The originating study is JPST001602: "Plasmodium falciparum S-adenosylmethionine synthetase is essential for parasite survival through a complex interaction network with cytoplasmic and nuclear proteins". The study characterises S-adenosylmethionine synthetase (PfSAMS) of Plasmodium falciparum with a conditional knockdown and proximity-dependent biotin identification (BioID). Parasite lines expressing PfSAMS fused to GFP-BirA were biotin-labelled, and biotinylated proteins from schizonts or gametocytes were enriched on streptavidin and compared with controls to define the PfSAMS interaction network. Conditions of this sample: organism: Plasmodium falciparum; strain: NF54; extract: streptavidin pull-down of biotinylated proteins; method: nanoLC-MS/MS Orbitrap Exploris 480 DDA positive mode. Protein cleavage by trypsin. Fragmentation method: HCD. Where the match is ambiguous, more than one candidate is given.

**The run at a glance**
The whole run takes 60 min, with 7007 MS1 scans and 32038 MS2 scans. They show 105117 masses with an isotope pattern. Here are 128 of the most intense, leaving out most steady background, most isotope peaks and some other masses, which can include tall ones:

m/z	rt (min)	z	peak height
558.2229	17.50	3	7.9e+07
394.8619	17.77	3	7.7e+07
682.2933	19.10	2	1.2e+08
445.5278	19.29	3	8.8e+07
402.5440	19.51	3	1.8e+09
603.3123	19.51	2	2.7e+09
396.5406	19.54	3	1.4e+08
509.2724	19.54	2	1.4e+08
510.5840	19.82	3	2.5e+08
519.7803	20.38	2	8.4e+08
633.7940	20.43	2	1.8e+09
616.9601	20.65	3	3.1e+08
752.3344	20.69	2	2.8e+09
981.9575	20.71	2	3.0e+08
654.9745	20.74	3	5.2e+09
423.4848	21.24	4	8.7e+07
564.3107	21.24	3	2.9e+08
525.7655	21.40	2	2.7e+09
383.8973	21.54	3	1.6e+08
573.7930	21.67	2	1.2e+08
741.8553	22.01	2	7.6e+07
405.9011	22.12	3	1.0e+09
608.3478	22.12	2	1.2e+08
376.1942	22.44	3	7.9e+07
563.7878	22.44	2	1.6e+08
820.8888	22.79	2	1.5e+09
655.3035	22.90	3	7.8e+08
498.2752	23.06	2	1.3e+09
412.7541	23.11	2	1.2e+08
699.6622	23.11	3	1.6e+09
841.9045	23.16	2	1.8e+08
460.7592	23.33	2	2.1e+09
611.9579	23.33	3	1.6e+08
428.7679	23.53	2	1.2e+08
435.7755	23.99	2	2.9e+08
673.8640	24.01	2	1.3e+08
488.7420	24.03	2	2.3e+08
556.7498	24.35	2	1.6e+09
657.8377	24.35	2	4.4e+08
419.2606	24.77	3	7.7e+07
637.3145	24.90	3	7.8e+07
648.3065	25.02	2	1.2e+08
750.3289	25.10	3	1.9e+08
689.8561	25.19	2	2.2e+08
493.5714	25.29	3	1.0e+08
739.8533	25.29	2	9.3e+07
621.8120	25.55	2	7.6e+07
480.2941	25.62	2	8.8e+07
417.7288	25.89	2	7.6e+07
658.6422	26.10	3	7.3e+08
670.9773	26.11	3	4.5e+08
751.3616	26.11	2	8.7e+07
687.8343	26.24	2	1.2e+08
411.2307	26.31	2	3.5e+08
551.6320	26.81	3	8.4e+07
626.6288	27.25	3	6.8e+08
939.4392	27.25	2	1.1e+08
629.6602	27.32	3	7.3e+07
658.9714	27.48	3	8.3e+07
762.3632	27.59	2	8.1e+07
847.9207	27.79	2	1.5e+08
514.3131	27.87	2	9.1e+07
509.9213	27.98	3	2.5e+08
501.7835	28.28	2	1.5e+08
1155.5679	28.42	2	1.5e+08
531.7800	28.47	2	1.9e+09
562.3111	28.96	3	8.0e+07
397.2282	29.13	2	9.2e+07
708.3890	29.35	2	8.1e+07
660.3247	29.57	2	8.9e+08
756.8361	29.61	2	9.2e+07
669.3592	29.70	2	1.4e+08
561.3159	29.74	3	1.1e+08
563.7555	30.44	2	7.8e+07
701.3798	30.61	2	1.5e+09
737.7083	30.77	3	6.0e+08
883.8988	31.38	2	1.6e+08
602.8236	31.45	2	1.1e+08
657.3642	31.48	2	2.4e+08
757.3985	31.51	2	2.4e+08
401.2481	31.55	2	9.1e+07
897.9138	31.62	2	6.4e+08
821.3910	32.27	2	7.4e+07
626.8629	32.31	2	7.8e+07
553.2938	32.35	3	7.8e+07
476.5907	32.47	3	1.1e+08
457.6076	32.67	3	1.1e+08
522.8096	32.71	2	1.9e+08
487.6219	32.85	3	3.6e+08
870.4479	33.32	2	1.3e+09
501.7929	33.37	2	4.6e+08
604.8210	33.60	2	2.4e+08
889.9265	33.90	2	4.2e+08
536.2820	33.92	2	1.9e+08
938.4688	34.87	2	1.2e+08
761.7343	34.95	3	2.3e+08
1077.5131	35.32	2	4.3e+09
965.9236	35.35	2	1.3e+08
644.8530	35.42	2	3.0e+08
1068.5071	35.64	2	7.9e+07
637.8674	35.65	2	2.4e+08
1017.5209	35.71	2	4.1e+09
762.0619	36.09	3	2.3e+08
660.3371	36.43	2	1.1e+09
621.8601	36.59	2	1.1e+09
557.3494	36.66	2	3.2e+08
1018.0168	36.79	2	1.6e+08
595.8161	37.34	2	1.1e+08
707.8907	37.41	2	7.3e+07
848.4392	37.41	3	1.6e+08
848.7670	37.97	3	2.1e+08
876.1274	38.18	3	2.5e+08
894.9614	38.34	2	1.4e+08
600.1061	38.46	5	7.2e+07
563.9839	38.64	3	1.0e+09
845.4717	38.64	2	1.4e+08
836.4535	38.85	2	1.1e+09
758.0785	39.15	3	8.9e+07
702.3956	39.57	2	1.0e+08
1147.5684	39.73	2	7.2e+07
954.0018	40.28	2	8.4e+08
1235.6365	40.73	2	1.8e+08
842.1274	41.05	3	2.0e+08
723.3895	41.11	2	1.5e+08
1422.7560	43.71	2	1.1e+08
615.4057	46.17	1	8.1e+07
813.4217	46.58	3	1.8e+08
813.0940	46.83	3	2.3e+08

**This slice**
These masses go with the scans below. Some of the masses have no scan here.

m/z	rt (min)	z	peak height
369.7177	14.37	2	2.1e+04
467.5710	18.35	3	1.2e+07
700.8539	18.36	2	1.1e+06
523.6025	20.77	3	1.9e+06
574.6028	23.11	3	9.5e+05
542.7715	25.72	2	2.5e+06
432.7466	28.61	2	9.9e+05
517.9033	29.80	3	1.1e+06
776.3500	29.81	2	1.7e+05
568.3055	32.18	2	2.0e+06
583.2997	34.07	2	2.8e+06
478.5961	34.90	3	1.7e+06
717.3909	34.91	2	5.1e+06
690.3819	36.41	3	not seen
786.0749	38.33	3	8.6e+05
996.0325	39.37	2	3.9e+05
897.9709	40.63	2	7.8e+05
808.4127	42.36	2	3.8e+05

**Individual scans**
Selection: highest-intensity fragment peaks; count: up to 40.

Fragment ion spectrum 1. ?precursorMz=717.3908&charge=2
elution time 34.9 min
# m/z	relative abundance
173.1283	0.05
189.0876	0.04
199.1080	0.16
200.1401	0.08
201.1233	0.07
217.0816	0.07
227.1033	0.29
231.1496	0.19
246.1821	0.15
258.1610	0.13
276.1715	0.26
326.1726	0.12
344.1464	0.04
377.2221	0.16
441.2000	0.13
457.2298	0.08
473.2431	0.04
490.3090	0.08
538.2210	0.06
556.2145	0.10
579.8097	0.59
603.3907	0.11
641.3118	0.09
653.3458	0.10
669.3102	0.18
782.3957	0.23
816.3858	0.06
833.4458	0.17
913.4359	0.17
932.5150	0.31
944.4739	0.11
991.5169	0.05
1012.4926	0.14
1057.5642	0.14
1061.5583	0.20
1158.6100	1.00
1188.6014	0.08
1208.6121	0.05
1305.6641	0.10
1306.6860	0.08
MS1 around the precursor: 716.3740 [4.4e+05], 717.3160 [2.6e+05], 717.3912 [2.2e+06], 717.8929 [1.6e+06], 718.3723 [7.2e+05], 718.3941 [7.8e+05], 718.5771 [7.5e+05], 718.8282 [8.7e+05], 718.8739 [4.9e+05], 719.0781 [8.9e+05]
Fragment ions: 246.1821 = y2, 377.2221 = y3, 490.3090 = y4, 603.3907 = y5, 833.4458 = y7, 932.5150 = y8, 1061.5583 = y9, 1158.6100 = y10, 579.8097 = y10²⁺, 653.3458 = y11²⁺, 276.1715 = b2, 944.4739 = b8, 1057.5642 = b9, 1188.6014 = b10, 258.1610 = b2-H2O, 199.1080 = internal PE-CO, 227.1033 = internal PE, 326.1726 = internal PEV, 344.1464 = internal EVD, 441.2000 = internal PEVD, 457.2298 = internal DDLI, 473.2431 = internal FPEV, 669.3102 = internal PEVDDL
Best match: KFPEVDDLIMVK
Match probability: 99%

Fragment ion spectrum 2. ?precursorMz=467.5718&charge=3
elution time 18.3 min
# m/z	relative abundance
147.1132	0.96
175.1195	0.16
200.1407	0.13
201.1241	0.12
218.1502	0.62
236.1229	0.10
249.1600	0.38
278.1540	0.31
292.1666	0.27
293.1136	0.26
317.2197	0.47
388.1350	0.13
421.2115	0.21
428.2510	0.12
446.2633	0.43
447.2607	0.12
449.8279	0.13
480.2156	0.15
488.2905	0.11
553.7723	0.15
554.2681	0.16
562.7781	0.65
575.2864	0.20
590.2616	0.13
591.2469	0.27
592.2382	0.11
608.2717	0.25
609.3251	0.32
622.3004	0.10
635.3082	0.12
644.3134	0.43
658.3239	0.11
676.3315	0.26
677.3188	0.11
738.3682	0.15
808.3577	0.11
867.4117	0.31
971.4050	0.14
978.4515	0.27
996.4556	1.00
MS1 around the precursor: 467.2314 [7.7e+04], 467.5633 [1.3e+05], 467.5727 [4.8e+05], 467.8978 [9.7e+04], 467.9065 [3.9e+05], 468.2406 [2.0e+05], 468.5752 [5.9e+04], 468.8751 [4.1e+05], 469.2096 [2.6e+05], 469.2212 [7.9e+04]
Fragment ions: 147.1132 = y1, 218.1502 = y2, 317.2197 = y3, 446.2633 = y4, 609.3251 = y5, 738.3682 = y6, 867.4117 = y7, 996.4556 = y8, 562.7781 = y9²⁺, 644.3134 = y10²⁺, 200.1407 = y2-H2O, 201.1241 = y2-NH3, 428.2510 = y4-H2O, 978.4515 = y8-H2O, 553.7723 = y9-H2O²⁺, 554.2681 = y9-NH3²⁺, 635.3082 = y10-H2O²⁺, 249.1600 = a2, 292.1666 = internal YK, 293.1136 = internal EY, 388.1350 = internal EEE, 421.2115 = internal YKE
Best match: LYKEEEYEVAK
Match probability: 99%

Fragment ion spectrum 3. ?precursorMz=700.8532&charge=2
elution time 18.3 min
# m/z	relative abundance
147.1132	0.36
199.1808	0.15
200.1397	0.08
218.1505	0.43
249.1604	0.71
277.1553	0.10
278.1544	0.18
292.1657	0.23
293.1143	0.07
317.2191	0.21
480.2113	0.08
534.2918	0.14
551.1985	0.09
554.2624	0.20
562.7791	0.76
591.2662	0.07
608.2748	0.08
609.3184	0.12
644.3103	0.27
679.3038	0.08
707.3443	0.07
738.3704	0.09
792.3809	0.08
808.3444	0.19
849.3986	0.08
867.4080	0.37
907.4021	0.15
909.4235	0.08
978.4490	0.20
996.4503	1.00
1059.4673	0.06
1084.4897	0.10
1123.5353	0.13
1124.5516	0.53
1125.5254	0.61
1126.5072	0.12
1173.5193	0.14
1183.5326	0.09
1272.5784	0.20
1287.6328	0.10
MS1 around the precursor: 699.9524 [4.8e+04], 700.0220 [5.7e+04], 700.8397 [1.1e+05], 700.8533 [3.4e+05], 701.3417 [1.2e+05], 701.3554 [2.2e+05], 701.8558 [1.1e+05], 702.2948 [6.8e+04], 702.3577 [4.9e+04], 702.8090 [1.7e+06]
Same neutral mass as scan 2, in a different charge state and at about the same time. Shared peaks include scan 2's y2, y3, y5, y6, y7, y8, y9²⁺ and y10²⁺.
Fragment ions: 147.1132 = y1, 218.1505 = y2, 317.2191 = y3, 609.3184 = y5, 738.3704 = y6, 867.4080 = y7, 996.4503 = y8, 1124.5516 = y9, 562.7791 = y9²⁺, 644.3103 = y10²⁺, 277.1553 = b2, 534.2918 = b4, 792.3809 = b6, 1084.4897 = b8, 200.1397 = y2-H2O, 849.3986 = y7-H2O, 978.4490 = y8-H2O, 554.2624 = y9-NH3²⁺, 249.1604 = a2, 292.1657 = internal YK, 293.1143 = internal EY, 551.1985 = internal EEEY
Best match: LYKEEEYEVAK
Match probability: 99%
Another precursor seems to contribute: KFSETTVQSDMK, 2+, precursor 700.84. Ions: 278.1544 = y2, 480.2113 = y4, 608.2748 = y5, 707.3443 = y6, 1123.5353 = b10, 1272.5784 = y11

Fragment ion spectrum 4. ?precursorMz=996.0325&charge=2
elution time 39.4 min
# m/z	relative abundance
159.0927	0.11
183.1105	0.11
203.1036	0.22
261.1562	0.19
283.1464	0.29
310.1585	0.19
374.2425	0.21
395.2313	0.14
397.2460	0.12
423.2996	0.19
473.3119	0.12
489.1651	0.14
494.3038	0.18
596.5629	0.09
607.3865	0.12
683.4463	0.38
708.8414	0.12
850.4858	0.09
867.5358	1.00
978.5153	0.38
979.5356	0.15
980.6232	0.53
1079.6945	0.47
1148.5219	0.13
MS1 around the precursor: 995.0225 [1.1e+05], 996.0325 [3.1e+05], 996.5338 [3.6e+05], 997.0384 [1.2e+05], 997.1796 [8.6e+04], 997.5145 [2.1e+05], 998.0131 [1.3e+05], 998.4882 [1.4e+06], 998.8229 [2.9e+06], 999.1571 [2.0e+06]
Fragment ions: 261.1562 = y2, 374.2425 = y3, 473.3119 = y4, 683.4463 = y6, 867.5358 = y8, 980.6232 = y9, 1079.6945 = y10, 283.1464 = a2, 395.2313 = internal LPSP, 397.2460 = internal VLPS, 423.2996 = internal IVLP, 494.3038 = internal PSPLV, 607.3865 = internal PSPLVI
Best match: YFN[Deamidated]GSNDIVLPSPLVINK
Match probability: 75%
Other contenders: YFNGSN[Deamidated]DIVLPSPLVINK (confidence 15%)

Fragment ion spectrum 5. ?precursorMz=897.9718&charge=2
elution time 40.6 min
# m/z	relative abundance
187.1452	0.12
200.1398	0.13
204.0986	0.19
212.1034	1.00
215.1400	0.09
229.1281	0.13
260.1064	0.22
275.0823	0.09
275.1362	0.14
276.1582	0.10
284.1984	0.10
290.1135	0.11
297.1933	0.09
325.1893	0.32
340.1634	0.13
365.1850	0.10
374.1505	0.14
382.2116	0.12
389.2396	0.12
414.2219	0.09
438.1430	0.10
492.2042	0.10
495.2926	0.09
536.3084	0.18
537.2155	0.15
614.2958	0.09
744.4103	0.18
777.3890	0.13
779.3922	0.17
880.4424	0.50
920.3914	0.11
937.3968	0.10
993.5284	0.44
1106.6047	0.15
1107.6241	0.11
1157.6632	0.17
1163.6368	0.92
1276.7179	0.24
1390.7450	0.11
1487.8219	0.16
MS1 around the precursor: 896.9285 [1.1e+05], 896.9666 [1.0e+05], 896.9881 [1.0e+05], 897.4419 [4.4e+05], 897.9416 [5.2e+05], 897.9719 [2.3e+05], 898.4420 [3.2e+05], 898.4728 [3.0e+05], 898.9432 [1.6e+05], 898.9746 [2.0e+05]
Fragment ions: 276.1582 = y2, 389.2396 = y3, 536.3084 = y4, 779.3922 = y6, 880.4424 = y7, 993.5284 = y8, 1106.6047 = y9, 1163.6368 = y10, 1276.7179 = y11, 1390.7450 = y12, 1487.8219 = y13, 744.4103 = y13²⁺, 290.1135 = b3-H2O, 614.2958 = b6-H2O, 187.1452 = internal IT-CO, 212.1034 = internal PN, 215.1400 = internal IT, 284.1984 = internal IGL, 325.1893 = internal PNI, 382.2116 = internal PNIG, 495.2926 = internal PNIGL
Best match: GSYPNIGLITNEFLEK
Match probability: 99%

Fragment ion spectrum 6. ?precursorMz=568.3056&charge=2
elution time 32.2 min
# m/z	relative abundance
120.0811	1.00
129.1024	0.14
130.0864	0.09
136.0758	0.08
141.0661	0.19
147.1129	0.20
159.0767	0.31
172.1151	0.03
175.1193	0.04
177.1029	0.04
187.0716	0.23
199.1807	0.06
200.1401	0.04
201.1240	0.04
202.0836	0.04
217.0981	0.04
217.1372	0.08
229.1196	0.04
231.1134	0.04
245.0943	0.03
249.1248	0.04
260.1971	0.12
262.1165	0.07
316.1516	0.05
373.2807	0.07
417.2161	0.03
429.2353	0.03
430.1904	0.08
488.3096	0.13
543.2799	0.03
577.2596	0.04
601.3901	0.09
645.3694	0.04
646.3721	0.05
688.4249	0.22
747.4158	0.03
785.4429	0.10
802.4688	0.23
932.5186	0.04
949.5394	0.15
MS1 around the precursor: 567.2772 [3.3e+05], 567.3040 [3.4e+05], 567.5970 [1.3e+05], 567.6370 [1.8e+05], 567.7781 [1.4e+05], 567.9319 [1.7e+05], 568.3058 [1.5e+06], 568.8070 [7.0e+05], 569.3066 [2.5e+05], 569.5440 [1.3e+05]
Fragment ions: 147.1129 = y1, 260.1971 = y2, 373.2807 = y3, 488.3096 = y4, 601.3901 = y5, 688.4249 = y6, 802.4688 = y7, 949.5394 = y8, 187.0716 = b2, 129.1024 = y1-H2O, 130.0864 = y1-NH3, 785.4429 = y7-NH3, 932.5186 = y8-NH3, 159.0767 = a2, 201.1240 = internal SI, 202.0836 = internal NS, 229.1196 = internal ID, 262.1165 = internal FN, 316.1516 = internal SID, 429.2353 = internal SIDI, 430.1904 = internal NSID, 120.0811 = imm. F
Best match: GEFNSIDILK
Match probability: 99%

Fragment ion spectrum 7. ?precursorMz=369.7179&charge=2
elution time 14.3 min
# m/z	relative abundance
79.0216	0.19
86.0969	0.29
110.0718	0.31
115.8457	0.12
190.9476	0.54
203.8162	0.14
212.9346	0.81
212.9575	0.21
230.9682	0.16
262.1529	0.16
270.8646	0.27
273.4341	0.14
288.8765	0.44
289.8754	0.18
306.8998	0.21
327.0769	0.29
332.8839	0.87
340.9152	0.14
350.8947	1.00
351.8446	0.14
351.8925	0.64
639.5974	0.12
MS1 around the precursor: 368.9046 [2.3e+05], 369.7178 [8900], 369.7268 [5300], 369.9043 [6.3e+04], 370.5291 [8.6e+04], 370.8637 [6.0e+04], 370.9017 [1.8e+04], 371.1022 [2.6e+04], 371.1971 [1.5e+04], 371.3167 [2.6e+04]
Fragment ions: nothing assigned
Best match: no peptide assigned

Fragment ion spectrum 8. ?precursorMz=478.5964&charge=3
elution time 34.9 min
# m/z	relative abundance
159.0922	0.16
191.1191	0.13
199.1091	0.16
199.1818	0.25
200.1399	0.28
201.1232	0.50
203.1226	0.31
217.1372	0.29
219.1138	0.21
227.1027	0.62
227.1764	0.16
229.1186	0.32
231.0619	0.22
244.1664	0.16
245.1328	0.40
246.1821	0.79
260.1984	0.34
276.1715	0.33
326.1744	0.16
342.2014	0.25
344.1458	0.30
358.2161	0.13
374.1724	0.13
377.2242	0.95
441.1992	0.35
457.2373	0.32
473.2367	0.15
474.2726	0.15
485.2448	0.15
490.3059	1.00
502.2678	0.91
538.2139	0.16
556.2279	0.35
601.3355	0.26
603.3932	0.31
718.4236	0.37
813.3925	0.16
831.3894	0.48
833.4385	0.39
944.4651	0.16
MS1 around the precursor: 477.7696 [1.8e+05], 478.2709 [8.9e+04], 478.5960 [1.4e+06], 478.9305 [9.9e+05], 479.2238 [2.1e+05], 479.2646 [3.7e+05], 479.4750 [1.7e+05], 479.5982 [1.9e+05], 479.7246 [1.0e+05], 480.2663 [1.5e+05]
Same neutral mass as scan 1, at another charge and at about the same time. Shared peaks include that scan's b2, b8, y2, y3, y4, y5 and y7.
Fragment ions: 246.1821 = y2, 377.2242 = y3, 490.3059 = y4, 603.3932 = y5, 718.4236 = y6, 833.4385 = y7, 276.1715 = b2, 502.2678 = b4, 601.3355 = b5, 831.3894 = b7, 944.4651 = b8, 485.2448 = b4-NH3, 813.3925 = b7-H2O, 474.2726 = a4, 199.1091 = internal PE-CO, 199.1818 = internal LI-CO, 201.1232 = internal EV-CO, 217.1372 = internal IM-CO, 227.1027 = internal PE, 227.1764 = internal LI, 229.1186 = internal EV, 231.0619 = internal DD, 245.1328 = internal IM, 326.1744 = internal PEV, 342.2014 = internal DLI, 344.1458 = internal EVD, 358.2161 = internal LIM, 374.1724 = internal FPE, 441.1992 = internal PEVD, 556.2279 = internal PEVDD
Best match: KFPEVDDLIMVK
Match probability: 99%

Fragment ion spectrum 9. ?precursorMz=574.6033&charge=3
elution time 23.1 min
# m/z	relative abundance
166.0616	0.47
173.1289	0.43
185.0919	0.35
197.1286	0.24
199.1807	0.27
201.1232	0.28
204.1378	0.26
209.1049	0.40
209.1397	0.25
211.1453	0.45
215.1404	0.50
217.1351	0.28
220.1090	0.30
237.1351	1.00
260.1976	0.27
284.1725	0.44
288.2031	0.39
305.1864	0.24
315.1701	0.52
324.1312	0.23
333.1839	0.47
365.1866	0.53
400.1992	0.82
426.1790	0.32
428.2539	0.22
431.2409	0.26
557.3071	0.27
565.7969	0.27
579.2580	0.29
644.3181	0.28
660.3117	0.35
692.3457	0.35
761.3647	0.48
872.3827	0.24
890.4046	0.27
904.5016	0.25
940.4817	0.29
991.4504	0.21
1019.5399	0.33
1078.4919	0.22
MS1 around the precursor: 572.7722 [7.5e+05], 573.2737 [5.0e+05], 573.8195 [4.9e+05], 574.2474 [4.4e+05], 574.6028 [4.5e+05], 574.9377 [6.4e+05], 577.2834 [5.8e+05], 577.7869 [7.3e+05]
Fragment ions: 284.1725 = y2, 431.2409 = y3, 660.3117 = y5, 761.3647 = y6, 890.4046 = y7, 991.4504 = y8, 1078.4919 = y9, 237.1351 = b2, 400.1992 = b3, 644.3181 = b5, 209.1397 = a2
Best match: VHYPFSTETNDFHK
Match probability: 99%

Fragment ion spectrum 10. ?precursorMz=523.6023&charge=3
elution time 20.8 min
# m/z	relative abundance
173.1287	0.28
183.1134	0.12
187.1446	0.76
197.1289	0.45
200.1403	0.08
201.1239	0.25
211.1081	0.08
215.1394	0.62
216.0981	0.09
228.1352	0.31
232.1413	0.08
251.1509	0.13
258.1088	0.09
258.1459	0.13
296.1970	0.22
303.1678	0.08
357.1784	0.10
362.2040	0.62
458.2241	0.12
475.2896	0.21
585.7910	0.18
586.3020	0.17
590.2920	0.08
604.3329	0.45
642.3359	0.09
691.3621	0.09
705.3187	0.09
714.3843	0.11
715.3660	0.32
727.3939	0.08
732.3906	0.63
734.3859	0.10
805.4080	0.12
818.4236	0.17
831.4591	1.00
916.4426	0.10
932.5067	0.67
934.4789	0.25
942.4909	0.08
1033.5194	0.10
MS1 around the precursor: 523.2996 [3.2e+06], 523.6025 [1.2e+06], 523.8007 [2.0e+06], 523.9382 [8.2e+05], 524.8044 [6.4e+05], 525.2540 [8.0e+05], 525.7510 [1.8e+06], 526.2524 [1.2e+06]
Fragment ions: 362.2040 = y4, 303.1678 = y6²⁺, 805.4080 = y8, 1033.5194 = y10, 585.7910 = y11²⁺, 642.3359 = y12²⁺, 727.3939 = y14²⁺, 916.4426 = y9-H2O, 258.1459 = a3
Best match: N[Deamidated]GILHVEAEDKGTGK
Match probability: 95%

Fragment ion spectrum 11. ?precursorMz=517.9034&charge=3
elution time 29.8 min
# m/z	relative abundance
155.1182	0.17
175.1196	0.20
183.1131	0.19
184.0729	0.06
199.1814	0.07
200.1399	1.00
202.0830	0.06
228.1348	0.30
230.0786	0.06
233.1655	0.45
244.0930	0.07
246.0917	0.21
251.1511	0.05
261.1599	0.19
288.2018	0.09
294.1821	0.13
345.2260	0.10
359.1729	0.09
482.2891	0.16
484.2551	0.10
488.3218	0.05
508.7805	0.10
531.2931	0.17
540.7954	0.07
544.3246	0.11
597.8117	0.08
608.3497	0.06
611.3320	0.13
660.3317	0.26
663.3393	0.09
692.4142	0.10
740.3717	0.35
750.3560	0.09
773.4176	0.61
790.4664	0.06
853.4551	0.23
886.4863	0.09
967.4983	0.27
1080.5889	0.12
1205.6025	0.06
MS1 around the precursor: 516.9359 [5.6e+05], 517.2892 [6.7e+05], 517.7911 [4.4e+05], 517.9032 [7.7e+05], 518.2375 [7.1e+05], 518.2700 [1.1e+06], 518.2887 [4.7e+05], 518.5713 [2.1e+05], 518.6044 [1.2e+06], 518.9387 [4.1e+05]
Fragment ions: 294.1821 = y2, 544.3246 = y4, 790.4664 = y6, 230.0786 = b2, 202.0830 = a2
Best match: NDEC[Carbamidomethyl]NEFVHIFK
Match probability: 90%
Another precursor seems to contribute: NLMNLNIEEHGLR, 3+, precursor 518.27. Ions: 175.1196 = y1, 228.1348 = b2, 288.2018 = y2, 345.2260 = y3, 359.1729 = b3, 740.3717 = y6, 853.4551 = y7, 967.4983 = y8

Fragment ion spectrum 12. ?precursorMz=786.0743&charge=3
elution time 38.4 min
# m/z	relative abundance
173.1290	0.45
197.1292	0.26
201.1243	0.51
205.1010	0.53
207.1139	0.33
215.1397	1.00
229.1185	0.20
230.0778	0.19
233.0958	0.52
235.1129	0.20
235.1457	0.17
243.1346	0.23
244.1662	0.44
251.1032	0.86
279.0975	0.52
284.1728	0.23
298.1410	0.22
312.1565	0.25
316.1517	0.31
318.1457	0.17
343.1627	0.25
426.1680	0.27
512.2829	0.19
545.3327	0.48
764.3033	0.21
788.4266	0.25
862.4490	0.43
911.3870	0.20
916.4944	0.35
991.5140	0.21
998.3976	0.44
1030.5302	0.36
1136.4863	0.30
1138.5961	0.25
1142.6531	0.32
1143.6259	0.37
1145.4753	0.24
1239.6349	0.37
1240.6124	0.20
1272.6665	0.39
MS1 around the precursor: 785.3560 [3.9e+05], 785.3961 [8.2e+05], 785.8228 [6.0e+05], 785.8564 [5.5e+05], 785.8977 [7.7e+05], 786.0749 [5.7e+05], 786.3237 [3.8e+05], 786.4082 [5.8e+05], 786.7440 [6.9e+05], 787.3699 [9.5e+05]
Fragment ions: 284.1728 = y2, 512.2829 = y4, 788.4266 = y6, 916.4944 = y8, 1030.5302 = y9, 1143.6259 = y10, 1272.6665 = y11, 243.1346 = b2, 312.1565 = b3-H2O, 215.1397 = a2, 298.1410 = internal SLD-H2O, 316.1517 = internal SLD, 343.1627 = internal IND
Best match: ELSLDAINDIELNGAYIEVHK
Match probability: 90%

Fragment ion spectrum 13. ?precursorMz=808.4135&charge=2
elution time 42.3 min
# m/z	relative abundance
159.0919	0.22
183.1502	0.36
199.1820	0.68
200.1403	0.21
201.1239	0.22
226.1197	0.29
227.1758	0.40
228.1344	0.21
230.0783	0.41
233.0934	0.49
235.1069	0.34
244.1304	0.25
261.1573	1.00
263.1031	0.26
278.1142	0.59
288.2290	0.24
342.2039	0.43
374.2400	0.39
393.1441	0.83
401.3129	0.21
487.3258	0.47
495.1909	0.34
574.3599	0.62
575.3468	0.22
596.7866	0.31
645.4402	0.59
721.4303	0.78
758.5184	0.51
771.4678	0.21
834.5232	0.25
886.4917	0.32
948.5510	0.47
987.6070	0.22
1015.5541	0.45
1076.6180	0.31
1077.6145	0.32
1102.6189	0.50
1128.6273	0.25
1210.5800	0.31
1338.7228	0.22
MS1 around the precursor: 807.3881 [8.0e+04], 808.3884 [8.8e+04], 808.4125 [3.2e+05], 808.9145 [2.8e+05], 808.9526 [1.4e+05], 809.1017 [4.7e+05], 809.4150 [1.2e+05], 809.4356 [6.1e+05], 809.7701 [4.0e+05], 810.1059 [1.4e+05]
Fragment ions: 261.1573 = y2, 374.2400 = y3, 487.3258 = y4, 574.3599 = y5, 721.4303 = y6, 834.5232 = y7, 948.5510 = y8, 1076.6180 = y9, 1338.7228 = y11, 278.1142 = b2, 393.1441 = b3, 244.1304 = y2-NH3, 1077.6145 = y9 13C
Best match: YNDFQNIFSLINK
Match probability: 99%

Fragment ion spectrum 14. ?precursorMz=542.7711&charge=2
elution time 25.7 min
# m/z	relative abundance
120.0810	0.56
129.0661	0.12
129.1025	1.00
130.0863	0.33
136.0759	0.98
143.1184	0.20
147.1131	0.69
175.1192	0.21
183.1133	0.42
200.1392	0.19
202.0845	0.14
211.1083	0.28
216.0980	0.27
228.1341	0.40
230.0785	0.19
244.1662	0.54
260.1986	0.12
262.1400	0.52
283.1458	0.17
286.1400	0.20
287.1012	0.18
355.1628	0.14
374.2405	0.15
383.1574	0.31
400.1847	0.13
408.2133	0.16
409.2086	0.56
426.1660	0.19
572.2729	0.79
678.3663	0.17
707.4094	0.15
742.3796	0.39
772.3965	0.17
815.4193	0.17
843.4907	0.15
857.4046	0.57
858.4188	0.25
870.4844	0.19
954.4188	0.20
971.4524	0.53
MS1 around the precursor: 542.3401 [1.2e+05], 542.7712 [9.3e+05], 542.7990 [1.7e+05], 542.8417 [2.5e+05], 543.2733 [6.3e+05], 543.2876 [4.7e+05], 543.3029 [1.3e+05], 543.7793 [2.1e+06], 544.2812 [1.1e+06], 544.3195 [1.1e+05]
Fragment ions: 147.1131 = y1, 262.1400 = y2, 409.2086 = y3, 572.2729 = y4, 742.3796 = y6, 857.4046 = y7, 971.4524 = y8, 228.1341 = b2, 400.1847 = b4, 129.1025 = y1-H2O, 130.0863 = y1-NH3, 954.4188 = y8-NH3, 211.1083 = b2-NH3, 383.1574 = b4-NH3, 200.1392 = a2, 202.0845 = internal ND-CO, 230.0785 = internal ND, 286.1400 = internal DGI, 287.1012 = internal NDG, 426.1660 = internal YFD, 120.0810 = imm. F, 136.0759 = imm. Y
Best match: LNDGIYFDK
Match probability: 99%

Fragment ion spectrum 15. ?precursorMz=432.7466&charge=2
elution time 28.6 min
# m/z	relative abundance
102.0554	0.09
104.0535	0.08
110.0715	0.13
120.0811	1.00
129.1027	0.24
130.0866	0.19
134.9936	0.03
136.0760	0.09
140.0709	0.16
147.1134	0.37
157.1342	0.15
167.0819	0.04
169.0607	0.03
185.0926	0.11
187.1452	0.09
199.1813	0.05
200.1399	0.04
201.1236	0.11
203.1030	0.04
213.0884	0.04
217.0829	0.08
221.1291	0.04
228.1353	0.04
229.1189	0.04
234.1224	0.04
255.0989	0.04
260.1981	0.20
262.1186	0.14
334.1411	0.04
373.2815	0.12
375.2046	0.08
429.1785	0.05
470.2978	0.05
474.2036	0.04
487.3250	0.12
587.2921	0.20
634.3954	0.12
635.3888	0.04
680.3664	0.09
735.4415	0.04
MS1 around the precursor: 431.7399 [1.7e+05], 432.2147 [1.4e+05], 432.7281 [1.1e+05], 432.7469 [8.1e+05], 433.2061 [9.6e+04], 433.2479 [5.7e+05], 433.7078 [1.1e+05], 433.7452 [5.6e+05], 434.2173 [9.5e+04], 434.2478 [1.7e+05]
Fragment ions: 147.1134 = y1, 260.1981 = y2, 373.2815 = y3, 487.3250 = y4, 634.3954 = y5, 735.4415 = y6, 129.1027 = y1-H2O, 130.0866 = y1-NH3, 470.2978 = y4-NH3, 213.0884 = b2-H2O, 474.2036 = b4-H2O, 102.0554 = a1, 203.1030 = a2, 200.1399 = internal NL-CO, 228.1353 = internal NL, 234.1224 = internal FN-CO, 262.1186 = internal FN, 375.2046 = internal FNL, 120.0811 = imm. F
Best match: ETFNLLK
Match probability: 98%

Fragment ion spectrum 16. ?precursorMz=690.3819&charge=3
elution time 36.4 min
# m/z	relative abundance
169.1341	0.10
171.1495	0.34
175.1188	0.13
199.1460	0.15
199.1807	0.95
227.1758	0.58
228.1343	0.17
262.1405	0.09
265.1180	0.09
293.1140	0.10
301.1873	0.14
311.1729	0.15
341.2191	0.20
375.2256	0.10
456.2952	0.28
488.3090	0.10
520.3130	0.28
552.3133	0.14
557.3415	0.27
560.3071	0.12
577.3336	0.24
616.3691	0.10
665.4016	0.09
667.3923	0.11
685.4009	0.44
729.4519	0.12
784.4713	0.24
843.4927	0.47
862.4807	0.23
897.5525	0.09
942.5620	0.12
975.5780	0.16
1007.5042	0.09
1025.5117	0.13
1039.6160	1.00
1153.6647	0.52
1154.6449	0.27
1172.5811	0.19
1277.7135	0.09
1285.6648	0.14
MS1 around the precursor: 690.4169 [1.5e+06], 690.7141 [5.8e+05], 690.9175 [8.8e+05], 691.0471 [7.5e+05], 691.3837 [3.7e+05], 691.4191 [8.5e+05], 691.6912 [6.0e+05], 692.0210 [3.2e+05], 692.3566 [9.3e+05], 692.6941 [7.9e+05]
Fragment ions: 175.1188 = y1, 456.2952 = y4, 557.3415 = y5, 685.4009 = y6, 784.4713 = y7, 897.5525 = y8, 199.1460 = b2, 1025.5117 = b9, 1172.5811 = b10, 1285.6648 = b11, 667.3923 = y6-H2O, 862.4807 = y15-H2O²⁺, 1007.5042 = b9-H2O, 171.1495 = a2
Best match: VVELLSHC[Carbamidomethyl]SFLVQTPALR
Match probability: 90%
Another precursor seems to contribute: IINPVNLQILDK, 2+, precursor 690.42. Ions: 227.1758 = b2, 262.1405 = y2, 341.2191 = b3, 375.2256 = y3, 488.3090 = y4, 616.3691 = y5, 729.4519 = y6, 843.4927 = y7, 942.5620 = y8, 1039.6160 = y9, 1153.6647 = y10

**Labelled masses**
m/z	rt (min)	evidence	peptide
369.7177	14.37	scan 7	no label
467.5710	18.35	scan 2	LYKEEEYEVAK
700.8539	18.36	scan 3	LYKEEEYEVAK
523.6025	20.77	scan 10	N[Deamidated]GILHVEAEDKGTGK
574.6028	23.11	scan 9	VHYPFSTETNDFHK
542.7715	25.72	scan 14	LNDGIYFDK
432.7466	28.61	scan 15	ETFNLLK
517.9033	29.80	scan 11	NDEC[Carbamidomethyl]NEFVHIFK
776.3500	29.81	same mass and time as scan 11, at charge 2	NDEC[Carbamidomethyl]NEFVHIFK
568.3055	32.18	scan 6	GEFNSIDILK
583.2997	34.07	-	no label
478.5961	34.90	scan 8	KFPEVDDLIMVK
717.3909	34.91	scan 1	KFPEVDDLIMVK
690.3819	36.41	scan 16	VVELLSHC[Carbamidomethyl]SFLVQTPALR
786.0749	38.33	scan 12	ELSLDAINDIELNGAYIEVHK
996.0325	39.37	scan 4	YFN[Deamidated]GSNDIVLPSPLVINK (uncertain)
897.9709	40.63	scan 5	GSYPNIGLITNEFLEK
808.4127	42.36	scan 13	YNDFQNIFSLINK